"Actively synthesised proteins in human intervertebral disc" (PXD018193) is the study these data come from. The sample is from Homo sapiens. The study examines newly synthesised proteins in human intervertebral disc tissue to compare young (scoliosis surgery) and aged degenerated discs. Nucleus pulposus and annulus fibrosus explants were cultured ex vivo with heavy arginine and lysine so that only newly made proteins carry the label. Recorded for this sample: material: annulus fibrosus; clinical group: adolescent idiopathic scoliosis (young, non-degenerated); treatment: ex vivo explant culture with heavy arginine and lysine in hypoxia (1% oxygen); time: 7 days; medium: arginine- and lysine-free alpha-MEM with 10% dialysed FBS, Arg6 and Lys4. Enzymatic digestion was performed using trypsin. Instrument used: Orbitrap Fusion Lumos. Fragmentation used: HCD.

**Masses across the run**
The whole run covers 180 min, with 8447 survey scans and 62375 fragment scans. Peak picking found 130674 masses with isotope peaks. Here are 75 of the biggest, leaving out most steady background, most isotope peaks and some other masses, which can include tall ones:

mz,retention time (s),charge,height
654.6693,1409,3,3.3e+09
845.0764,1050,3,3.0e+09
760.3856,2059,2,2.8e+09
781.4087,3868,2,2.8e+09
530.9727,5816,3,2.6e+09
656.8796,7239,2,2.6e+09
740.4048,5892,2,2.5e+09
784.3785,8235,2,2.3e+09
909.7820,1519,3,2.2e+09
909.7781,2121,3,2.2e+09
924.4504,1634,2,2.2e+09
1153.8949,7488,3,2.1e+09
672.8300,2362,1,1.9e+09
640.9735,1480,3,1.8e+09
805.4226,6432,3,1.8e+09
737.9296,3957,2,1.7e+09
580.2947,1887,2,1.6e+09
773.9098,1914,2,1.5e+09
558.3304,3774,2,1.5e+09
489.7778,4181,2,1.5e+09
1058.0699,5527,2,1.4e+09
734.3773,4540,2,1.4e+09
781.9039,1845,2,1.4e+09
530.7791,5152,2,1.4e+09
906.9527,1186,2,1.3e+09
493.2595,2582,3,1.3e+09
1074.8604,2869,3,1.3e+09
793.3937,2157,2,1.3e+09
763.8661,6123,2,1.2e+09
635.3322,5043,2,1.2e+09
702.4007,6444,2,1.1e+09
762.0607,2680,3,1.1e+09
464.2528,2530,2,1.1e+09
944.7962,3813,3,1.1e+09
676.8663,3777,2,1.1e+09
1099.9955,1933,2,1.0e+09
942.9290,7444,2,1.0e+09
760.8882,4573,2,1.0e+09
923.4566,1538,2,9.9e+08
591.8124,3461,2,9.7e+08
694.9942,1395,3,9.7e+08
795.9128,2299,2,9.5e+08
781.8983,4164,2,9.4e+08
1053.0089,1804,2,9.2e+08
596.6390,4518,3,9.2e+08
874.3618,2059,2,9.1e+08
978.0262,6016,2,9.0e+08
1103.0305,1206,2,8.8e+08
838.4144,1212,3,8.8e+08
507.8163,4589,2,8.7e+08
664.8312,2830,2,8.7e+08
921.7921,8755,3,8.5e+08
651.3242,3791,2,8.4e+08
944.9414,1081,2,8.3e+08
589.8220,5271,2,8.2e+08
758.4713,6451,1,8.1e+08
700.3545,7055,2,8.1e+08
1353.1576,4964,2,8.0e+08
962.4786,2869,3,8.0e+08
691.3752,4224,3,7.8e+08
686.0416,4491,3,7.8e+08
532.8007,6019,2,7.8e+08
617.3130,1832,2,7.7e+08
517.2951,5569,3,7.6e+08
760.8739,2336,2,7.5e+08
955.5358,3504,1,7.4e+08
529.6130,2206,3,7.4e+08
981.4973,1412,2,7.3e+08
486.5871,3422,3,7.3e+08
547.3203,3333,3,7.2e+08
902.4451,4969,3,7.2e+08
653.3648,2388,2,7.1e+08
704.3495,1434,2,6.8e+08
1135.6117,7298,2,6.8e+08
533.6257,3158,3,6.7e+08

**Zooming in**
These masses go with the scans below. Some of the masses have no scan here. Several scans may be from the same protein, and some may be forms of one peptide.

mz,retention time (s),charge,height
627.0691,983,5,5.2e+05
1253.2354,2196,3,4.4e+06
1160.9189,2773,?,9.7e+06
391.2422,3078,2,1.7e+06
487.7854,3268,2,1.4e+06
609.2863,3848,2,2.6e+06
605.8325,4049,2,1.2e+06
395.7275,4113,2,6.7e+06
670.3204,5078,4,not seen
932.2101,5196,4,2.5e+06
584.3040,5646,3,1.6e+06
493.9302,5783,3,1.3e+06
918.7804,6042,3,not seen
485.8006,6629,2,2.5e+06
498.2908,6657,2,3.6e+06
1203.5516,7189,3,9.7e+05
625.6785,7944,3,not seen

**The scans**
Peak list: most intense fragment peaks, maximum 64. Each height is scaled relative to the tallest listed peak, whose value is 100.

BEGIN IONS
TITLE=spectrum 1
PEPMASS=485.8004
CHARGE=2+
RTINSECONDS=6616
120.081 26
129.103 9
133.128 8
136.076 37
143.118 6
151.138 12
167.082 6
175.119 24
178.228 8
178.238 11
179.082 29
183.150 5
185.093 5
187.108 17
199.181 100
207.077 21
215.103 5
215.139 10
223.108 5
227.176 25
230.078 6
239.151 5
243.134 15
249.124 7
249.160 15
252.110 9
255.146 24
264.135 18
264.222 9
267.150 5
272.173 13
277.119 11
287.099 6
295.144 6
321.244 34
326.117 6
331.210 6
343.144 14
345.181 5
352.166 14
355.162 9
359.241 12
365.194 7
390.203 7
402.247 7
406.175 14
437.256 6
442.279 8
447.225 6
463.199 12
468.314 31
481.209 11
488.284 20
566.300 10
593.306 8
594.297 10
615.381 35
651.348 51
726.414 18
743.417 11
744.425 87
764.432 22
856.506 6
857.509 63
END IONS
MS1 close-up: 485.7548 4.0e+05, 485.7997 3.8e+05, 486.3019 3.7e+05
Peaks accounted for: y1 +K[+4.0251] (151.138) | y2 +L (264.222) | y3 +G (321.244) | y4 +F (468.314) | y5 +F (615.381) | y6 +E (744.425) | y7 +L (857.509) | b2 +IL (227.176) | y1-H2O (133.128) | y6-H2O (726.414) | a2 (199.181) | int. LE-CO (215.139) | int. LE (243.134) | int. EF-CO (249.124) | int. FF-CO (267.150) | int. EF (277.119) | int. FF (295.144) | int. FFG (352.166) | int. LEF (390.203) | int. EFFG (481.209) | imm. F (120.081)
Candidates:
1. ILEFFGLK[+4.0251] [0.99]

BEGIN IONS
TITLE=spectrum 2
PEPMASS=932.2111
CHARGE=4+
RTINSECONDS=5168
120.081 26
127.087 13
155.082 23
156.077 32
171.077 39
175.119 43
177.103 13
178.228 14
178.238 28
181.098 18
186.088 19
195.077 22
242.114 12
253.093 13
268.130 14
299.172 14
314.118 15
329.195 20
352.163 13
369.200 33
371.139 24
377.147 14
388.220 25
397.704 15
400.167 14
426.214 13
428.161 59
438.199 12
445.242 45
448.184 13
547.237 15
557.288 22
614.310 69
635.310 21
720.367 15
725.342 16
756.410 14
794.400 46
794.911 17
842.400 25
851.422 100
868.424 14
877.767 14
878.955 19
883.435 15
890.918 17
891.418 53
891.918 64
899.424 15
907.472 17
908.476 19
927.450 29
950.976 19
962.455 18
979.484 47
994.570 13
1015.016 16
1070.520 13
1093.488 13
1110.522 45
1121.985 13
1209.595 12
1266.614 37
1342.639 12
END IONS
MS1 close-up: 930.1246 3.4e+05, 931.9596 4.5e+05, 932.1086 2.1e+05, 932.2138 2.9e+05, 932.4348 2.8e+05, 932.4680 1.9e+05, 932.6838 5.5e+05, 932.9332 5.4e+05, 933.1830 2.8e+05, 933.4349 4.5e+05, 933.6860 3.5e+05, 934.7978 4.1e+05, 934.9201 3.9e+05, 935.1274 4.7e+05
Peaks accounted for: nothing assigned
Candidates: not identified

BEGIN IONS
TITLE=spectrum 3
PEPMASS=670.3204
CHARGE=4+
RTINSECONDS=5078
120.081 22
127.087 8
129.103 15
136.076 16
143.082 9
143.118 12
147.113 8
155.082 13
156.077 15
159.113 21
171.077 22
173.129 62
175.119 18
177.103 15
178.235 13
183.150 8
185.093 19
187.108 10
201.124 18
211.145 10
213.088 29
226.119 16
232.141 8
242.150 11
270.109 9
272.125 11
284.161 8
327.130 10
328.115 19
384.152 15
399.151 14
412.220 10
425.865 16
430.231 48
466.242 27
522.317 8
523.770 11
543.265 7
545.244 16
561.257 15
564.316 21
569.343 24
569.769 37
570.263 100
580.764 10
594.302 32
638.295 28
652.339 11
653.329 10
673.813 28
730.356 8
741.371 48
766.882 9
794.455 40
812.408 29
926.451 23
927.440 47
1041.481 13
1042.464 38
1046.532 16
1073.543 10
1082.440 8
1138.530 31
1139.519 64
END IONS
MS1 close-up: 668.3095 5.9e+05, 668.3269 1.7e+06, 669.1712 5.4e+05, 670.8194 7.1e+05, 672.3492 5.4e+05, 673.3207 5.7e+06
Peaks accounted for: nothing assigned
Candidates: no peptide assigned

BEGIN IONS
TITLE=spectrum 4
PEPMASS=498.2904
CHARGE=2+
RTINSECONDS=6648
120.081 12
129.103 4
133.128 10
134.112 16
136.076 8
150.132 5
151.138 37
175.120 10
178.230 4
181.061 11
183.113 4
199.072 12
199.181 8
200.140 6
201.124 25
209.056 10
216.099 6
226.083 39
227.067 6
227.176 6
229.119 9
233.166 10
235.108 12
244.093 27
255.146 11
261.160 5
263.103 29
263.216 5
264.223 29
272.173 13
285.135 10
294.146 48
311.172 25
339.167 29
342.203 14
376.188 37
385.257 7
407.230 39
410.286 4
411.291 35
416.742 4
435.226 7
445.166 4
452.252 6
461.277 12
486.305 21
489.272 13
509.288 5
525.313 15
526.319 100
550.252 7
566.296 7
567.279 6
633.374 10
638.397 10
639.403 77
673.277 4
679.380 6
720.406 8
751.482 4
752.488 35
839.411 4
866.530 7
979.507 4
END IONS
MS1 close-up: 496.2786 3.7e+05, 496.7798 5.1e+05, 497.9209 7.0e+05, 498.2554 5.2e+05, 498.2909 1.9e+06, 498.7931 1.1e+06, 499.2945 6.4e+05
Peaks accounted for: y1 +K[+4.0251] (151.138) | y2 +I (264.223) | y3 +F (411.291) | y4 +D (526.319) | y5 +L (639.403) | y6 +L (752.488) | y7 +N (866.530) | b2 +EN (244.093) | y1-H2O (133.128) | y1-NH3 (134.112) | y4-NH3 (509.288) | b2-H2O (226.083) | b2-NH3 (227.067) | b3-H2O (339.167) | b4-H2O (452.252) | b5-H2O (567.279) | a2 (216.099) | int. LL-CO (199.181) | int. LD-CO (201.124) | int. LL (227.176) | int. LD (229.119) | int. FI-CO (233.166) | int. DF-CO (235.108) | int. FI (261.160) | int. DF (263.103) | int. LLD (342.203) | int. LDF (376.188) | int. LLDF (489.272) | imm. F (120.081)
Candidates:
1. ENLLDFIK[+4.0251] [0.99]

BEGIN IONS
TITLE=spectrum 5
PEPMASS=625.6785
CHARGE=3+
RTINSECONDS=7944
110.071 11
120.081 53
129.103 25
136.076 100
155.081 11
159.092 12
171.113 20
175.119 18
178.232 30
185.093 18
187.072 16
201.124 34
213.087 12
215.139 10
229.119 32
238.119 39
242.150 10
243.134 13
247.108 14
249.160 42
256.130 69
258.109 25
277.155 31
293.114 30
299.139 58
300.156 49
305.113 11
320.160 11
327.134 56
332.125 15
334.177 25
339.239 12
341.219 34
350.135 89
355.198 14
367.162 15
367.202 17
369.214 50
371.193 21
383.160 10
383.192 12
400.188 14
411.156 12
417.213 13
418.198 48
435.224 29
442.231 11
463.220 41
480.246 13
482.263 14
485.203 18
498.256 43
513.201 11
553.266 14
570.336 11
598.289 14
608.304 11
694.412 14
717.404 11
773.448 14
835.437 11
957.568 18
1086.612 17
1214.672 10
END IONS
Peaks accounted for: y7 (773.448) | y9 +AL (957.568) | y10 +E (1086.612) | y11 +Q (1214.672) | b2 +VE (229.119) | a2 (201.124) | imm. H (110.071) | imm. F (120.081)
Candidates:
1. VEFATLQEALAHALTEK[+4.0251] [0.60]
2. something unlisted [0.40]

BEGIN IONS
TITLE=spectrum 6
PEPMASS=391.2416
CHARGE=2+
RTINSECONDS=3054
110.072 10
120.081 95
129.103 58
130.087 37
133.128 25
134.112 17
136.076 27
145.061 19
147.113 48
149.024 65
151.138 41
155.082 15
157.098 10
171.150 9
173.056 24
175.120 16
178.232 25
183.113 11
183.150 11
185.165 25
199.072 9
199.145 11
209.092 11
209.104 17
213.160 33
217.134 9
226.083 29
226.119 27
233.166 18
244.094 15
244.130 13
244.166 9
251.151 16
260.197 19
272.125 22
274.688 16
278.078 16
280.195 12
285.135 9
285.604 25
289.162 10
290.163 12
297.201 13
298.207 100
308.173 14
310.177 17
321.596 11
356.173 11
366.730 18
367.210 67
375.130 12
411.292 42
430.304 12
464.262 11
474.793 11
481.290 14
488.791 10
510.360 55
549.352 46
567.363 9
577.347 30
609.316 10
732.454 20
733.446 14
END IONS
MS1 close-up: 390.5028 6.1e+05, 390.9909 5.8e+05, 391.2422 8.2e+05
Peaks accounted for: y1 +K[+4.0251] (151.138) | y2 +F (298.207) | y3 +L (411.292) | y4 +V (510.360) | b2 +DG (173.056) | b3 +V (272.125) | y1-H2O (133.128) | y1-NH3 (134.112) | y2-H2O (280.195) | a2 (145.061) | a3 (244.130) | imm. F (120.081)
Candidates:
1. DGVVLFK[+4.0251] [0.99]

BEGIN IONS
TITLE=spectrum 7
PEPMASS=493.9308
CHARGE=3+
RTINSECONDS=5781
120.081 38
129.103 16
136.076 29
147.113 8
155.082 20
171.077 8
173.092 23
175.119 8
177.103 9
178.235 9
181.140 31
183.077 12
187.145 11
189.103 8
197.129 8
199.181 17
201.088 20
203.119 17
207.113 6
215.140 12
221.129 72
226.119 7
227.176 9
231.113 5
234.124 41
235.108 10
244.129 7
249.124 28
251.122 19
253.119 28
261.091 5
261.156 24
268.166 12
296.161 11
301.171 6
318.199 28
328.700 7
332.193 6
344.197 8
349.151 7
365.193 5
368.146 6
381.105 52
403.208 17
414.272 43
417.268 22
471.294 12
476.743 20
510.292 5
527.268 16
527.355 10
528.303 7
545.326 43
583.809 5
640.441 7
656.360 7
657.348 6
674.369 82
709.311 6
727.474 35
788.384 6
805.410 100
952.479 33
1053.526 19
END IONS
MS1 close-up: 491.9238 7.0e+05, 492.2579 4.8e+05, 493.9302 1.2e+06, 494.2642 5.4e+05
Peaks accounted for: y1 +R[+6.0201] (181.140) | y2 +H (318.199) | y3 +V (417.268) | y4 +Q (545.326) | y5 +E (674.369) | y6 +M (805.410) | y6²⁺ (403.208) | y7 +F (952.479) | y7²⁺ (476.743) | y8 +T (1053.526) | y8²⁺ (527.268) | y9²⁺ +L (583.809) | b2 +EA (201.088) | b5 +LLT (528.303) | y2-NH3 (301.171) | y5-H2O (656.360) | y6-NH3 (788.384) | b2-H2O (183.077) | b3-H2O (296.161) | b5-H2O (510.292) | a2 (173.092) | int. LT-CO (187.145) | int. LT-H2O (197.129) | int. LL-CO (199.181) | int. LT (215.140) | int. TF-CO (221.129) | int. LL (227.176) | int. TF-H2O (231.113) | int. TF (249.124) | int. ME (261.091) | int. QVH (365.193) | imm. F (120.081)
Candidates:
1. EALLTFMEQVHR[+6.0201] [0.99]

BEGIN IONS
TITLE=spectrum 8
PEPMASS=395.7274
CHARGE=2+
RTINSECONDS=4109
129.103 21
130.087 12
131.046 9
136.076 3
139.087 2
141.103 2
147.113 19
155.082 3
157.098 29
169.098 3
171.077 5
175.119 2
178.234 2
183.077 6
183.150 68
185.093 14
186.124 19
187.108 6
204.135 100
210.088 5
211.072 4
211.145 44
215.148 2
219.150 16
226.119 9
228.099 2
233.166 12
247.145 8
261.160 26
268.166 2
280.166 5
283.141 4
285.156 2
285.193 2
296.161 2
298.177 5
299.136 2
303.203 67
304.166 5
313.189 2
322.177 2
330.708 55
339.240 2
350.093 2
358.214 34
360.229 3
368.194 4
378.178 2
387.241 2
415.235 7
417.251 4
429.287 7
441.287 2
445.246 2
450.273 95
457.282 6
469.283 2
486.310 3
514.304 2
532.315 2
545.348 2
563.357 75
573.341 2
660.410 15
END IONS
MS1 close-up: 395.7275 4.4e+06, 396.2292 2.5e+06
Peaks accounted for: y1 +K (147.113) | y2 +G (204.135) | y3 +V (303.203) | y4 +F (450.273) | y5 +L (563.357) | y6 +P (660.410) | y6²⁺ (330.708) | b1 +[+43.0058]-S (131.046) | b2 +P (228.099) | y1-H2O (129.103) | y1-NH3 (130.087) | y2-H2O (186.124) | y2-NH3 (187.108) | y3-H2O (285.193) | b2-H2O (210.088) | a3 (313.189) | int. VG (157.098) | int. PL-CO (183.150) | int. PL (211.145) | int. FV-CO (219.150) | int. LF-CO (233.166) | int. FV (247.145) | int. LF (261.160) | int. FVG (304.166) | int. PLF (358.214) | int. LFV (360.229) | int. LFVG (417.251) | int. PLFV (457.282) | int. PLFVG (514.304)
Candidates:
1. [+43.0058]-SPLFVGK [0.90]

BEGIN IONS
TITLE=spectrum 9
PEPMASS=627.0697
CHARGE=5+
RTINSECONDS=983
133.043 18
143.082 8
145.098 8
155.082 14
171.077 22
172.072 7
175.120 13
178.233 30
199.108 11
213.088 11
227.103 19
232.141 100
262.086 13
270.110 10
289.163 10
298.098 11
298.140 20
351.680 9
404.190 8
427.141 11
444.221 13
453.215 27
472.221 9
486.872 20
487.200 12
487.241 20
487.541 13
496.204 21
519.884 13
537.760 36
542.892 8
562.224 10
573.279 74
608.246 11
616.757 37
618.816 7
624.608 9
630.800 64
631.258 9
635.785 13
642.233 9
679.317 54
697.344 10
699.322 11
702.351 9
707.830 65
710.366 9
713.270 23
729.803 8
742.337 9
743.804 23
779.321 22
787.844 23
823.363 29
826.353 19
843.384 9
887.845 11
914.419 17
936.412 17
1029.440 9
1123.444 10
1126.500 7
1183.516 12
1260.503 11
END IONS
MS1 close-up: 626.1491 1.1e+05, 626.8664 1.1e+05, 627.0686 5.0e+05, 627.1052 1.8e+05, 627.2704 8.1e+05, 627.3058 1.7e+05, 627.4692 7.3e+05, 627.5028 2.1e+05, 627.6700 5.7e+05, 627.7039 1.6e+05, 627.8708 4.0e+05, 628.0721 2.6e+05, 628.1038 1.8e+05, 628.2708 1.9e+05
Peaks accounted for: y1 +R (175.120) | y2 +G (232.141) | y4 +PD (444.221) | y8²⁺ (487.241) | y9²⁺ +T (537.760) | y10²⁺ +A (573.279) | y12²⁺ +PD (679.317) | y12³⁺ (453.215) | y13²⁺ +G (707.830) | y13³⁺ (472.221) | y14²⁺ +C[+57.0215] (787.844) | y15²⁺ +A (823.363) | y17²⁺ +PE (936.412) | y17³⁺ (624.608) | b3 +C[+57.0215]EH (427.141) | b5 +SQ (642.233) | b6 +A (713.270) | b7 +L (826.353) | b9 +HC[+57.0215] (1123.444) | b9²⁺ (562.224) | b10 +H (1260.503) | b12²⁺ +PE (743.804) | b12³⁺ (496.204) | b13²⁺ +A (779.321) | b13³⁺ (519.884) | b15²⁺ +C[+57.0215]G (887.845) | y6-NH3 (697.344) | y13-NH3²⁺ (699.322) | a1 (133.043) | a2 (262.086) | int. GP (155.082) | int. PE-CO (199.108) | int. PD (213.088) | int. PE (227.103) | int. GPD (270.110) | int. HC[+57.0215] (298.098) | int. PEA (298.140)
Candidates:
1. C[+57.0215]EHSQALHC[+57.0215]HPEAC[+57.0215]GPDATC[+57.0215]VNRPDGR [0.99]

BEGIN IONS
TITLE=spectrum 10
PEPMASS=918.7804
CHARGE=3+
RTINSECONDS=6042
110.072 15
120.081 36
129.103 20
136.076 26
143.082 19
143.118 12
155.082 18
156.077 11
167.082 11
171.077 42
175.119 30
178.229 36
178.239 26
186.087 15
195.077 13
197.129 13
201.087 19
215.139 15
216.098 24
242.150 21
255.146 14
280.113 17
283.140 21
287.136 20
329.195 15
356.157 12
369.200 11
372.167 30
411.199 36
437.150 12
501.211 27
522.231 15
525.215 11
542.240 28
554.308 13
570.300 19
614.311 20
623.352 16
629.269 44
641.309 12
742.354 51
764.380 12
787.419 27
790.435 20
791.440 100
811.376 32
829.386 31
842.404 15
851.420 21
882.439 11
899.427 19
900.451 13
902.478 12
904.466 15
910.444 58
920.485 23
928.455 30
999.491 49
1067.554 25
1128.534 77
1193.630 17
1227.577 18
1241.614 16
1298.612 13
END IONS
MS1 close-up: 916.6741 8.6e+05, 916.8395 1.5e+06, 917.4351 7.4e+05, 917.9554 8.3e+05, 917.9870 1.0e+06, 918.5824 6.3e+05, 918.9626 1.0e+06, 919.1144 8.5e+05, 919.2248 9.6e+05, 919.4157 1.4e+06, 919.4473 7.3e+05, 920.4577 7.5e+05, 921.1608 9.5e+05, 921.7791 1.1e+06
Peaks accounted for: y5 (623.352) | y7 +PA (791.440) | y8 +E (920.485) | y9 +F (1067.554) | y10 +C[+57.0215] (1227.577) | y11 +A (1298.612) | b3 +AYH (372.167) | b4 +E (501.211) | b5 +Q (629.269) | b6 +L (742.354) | b7 +S (829.386) | b8 +V (928.455) | b9 +A (999.491) | b10 +E (1128.534) | b11 +I (1241.614) | b14²⁺ +TNA (764.380) | y8-H2O (902.478) | b7-H2O (811.376) | b8-H2O (910.444) | int. NA (186.087) | int. IT-H2O (197.129) | int. AE (201.087) | int. IT (215.139) | int. TN (216.098) | int. QL (242.150) | int. PAN (283.140) | int. TNA (287.136) | int. PANQ (411.199) | int. C[+57.0215]FE (437.150) | int. PANQM (542.240) | int. PANQMV (641.309) | imm. H (110.072) | imm. F (120.081) | imm. Y (136.076)
Candidates:
1. AYHEQLSVAEITNAC[+57.0215]FEPANQMVK[+4.0251] [0.99]

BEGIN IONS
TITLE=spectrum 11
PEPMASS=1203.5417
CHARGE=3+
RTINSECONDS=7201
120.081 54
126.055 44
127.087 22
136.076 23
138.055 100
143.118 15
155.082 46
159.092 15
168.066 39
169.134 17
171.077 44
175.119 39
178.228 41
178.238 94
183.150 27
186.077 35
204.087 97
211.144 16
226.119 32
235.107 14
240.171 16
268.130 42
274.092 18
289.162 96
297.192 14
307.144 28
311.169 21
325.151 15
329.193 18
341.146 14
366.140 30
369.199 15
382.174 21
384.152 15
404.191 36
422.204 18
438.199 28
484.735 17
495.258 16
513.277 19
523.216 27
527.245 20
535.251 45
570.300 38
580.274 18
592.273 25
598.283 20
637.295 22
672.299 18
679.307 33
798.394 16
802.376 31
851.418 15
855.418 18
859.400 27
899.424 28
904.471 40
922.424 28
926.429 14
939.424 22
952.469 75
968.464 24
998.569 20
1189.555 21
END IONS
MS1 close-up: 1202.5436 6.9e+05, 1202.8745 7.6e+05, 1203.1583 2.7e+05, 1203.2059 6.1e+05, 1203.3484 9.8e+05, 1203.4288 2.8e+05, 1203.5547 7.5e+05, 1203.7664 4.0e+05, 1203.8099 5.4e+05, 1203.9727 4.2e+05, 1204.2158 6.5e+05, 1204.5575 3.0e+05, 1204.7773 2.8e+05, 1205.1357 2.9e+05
Peaks accounted for: y2 +C[+57.0215]K[+4.0251] (311.169) | y4 +TD (527.245) | y8 (926.429) | b4 (341.146) | y7-H2O (851.418) | y17-H2O²⁺ (899.424) | imm. W (159.092)
Candidates:
1. GEGPIWLDNLHC[+57.0215]TGNEATLAAC[+57.0215]TSNGWGVTDC[+57.0215]K[+4.0251] [0.60]
2. something unlisted [0.40]

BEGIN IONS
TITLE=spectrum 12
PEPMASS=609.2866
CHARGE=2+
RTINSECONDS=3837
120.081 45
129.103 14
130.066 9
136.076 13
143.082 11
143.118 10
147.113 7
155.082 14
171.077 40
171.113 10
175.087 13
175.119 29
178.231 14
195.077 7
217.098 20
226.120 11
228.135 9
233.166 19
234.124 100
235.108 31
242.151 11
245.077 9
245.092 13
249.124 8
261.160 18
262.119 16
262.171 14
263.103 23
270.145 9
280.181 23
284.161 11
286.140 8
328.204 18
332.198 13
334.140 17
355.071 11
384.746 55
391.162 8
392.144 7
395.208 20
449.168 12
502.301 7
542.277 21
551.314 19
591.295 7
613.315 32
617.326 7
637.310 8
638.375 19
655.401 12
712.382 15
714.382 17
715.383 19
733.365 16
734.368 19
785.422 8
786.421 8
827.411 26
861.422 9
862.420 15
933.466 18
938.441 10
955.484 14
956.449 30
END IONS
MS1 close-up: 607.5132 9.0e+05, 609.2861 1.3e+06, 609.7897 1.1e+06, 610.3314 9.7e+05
Peaks accounted for: y2 +EK[+4.0251] (280.181) | y3 +D (395.208) | y4 +F (542.277) | y5 +A (613.315) | y6 +V (712.382) | y7 +D (827.411) | y8 +E (956.449) | b2 +NF (262.119) | b3 +E (391.162) | y2-H2O (262.171) | y8-H2O (938.441) | b2-NH3 (245.092) | a2 (234.124) | int. DVA (286.140) | int. AFD (334.140) | int. FED (392.144) | imm. F (120.081)
Candidates:
1. NFEDVAFDEK[+4.0251] [0.99]

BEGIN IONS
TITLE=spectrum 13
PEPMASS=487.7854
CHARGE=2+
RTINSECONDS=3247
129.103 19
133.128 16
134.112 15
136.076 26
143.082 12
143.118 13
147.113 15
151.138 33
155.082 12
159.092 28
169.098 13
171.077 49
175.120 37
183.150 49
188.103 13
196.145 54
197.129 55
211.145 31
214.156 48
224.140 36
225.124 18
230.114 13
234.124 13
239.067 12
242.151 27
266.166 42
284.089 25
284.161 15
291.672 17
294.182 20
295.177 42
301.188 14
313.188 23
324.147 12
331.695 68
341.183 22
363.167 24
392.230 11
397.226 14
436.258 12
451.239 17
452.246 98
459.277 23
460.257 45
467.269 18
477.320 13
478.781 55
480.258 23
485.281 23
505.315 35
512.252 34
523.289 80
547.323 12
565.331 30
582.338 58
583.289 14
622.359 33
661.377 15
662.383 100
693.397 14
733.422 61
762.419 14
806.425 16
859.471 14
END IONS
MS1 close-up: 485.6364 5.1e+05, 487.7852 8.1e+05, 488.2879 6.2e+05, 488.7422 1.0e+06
Peaks accounted for: y1 +K[+4.0251] (151.138) | y2 +D (266.166) | y3 +W (452.246) | y4 +I (565.331) | y5 +P (662.383) | y5²⁺ (331.695) | y6 +A (733.422) | b2 +QL (242.151) | b3 +A (313.188) | y1-H2O (133.128) | y1-NH3 (134.112) | y4-H2O (547.323) | b2-H2O (224.140) | b2-NH3 (225.124) | b3-H2O (295.177) | b4-H2O (392.230) | b5-H2O (505.315) | b7-H2O (806.425) | a2 (214.156) | precursor-H2O²⁺ (478.781) | int. AP (169.098) | int. PI-CO (183.150) | int. PI (211.145) | int. PIW (397.226) | int. PIWD (512.252) | imm. W (159.092)
Candidates:
1. QLAPIWDK[+4.0251] [0.99]

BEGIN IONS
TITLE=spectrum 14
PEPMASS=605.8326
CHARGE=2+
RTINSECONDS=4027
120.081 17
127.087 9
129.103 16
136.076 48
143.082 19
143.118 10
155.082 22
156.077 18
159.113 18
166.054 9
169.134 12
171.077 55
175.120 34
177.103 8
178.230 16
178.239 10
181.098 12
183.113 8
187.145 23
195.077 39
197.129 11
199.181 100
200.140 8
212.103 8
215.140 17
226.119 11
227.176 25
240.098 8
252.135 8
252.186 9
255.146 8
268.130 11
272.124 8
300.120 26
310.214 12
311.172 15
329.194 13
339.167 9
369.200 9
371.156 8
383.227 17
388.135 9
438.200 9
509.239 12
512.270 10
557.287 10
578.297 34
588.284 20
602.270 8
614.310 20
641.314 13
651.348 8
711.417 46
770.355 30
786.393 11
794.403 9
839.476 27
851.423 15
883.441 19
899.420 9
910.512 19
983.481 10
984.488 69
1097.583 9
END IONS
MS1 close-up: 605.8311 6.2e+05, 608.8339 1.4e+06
Peaks accounted for: y2 +TK[+4.0251] (252.186) | y3 +M (383.227) | y4 +E (512.270) | y5 +E (641.314) | y6 +E (770.355) | y7 +L (883.441) | y8 +T (984.488) | b2 +LI (227.176) | b3-H2O (310.214) | a2 (199.181) | int. EEE (388.135)
Candidates:
1. LITLEEEMTK[+4.0251] [0.99]

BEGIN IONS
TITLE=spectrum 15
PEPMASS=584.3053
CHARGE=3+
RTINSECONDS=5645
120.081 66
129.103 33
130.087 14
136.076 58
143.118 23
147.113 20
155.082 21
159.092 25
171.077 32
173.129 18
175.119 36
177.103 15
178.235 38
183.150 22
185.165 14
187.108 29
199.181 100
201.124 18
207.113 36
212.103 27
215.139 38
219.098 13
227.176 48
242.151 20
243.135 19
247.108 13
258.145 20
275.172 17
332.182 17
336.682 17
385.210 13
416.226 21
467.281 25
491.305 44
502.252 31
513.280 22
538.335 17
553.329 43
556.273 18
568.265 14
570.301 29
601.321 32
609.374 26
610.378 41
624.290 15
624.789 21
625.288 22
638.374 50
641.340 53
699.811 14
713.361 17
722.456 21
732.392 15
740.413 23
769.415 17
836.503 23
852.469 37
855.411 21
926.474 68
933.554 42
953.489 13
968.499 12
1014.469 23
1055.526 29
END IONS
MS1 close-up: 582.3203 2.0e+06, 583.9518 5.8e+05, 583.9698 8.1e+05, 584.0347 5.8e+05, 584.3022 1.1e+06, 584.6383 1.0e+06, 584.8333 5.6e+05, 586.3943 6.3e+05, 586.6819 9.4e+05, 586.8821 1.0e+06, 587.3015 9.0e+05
Peaks accounted for: y5 (553.329) | y6 +C[+57.0215] (713.361) | y8 +DW (1014.469) | b4 (491.305) | b5 +F (638.374) | b7 +VD (852.469) | a5 (610.378) | imm. F (120.081) | imm. W (159.092)
Candidates:
1. R[+6.0201]SIQFVDWC[+57.0215]PTGFK[+4.0251] [0.75]
2. something unlisted [0.25]

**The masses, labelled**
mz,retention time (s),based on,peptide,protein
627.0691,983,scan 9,C[+57.0215]EHSQALHC[+57.0215]HPEAC[+57.0215]GPDATC[+57.0215]VNRPDGR,HSPG2
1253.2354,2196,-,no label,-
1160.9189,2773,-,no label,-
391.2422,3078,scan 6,DGVVLFK[+4.0251],P4HB
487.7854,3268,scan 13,QLAPIWDK[+4.0251],P4HB
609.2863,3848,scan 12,NFEDVAFDEK[+4.0251],P4HB
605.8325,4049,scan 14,LITLEEEMTK[+4.0251],P4HB
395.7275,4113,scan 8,[+43.0058]-SPLFVGK,"SERPINA1 of Bos taurus, a contaminant"
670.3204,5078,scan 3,no label,-
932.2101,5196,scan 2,no label,-
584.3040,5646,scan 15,R[+6.0201]SIQFVDWC[+57.0215]PTGFK[+4.0251] (uncertain),"TUBA1B (or a close relative), if the peptide is right"
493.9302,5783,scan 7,EALLTFMEQVHR[+6.0201],AEBP1
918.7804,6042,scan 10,AYHEQLSVAEITNAC[+57.0215]FEPANQMVK[+4.0251],TUBA1B (or a close relative)
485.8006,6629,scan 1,ILEFFGLK[+4.0251],P4HB
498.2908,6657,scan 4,ENLLDFIK[+4.0251],P4HB
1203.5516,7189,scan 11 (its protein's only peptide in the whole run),GEGPIWLDNLHC[+57.0215]TGNEATLAAC[+57.0215]TSNGWGVTDC[+57.0215]K[+4.0251] (uncertain),"LOXL2, if the peptide is right (rests on one peptide)"
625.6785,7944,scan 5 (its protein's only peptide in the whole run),VEFATLQEALAHALTEK[+4.0251] (uncertain),"NUMA1, if the peptide is right (rests on one peptide)"

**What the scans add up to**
- Scans 1, 4, 6, 12, 13 and 14: 6 peptides of Protein disulfide-isomerase (P4HB, P07237). These scans cover residues 201-207, 223-230, 301-308, 317-326, 376-385 and 402-409 of its 508 residues.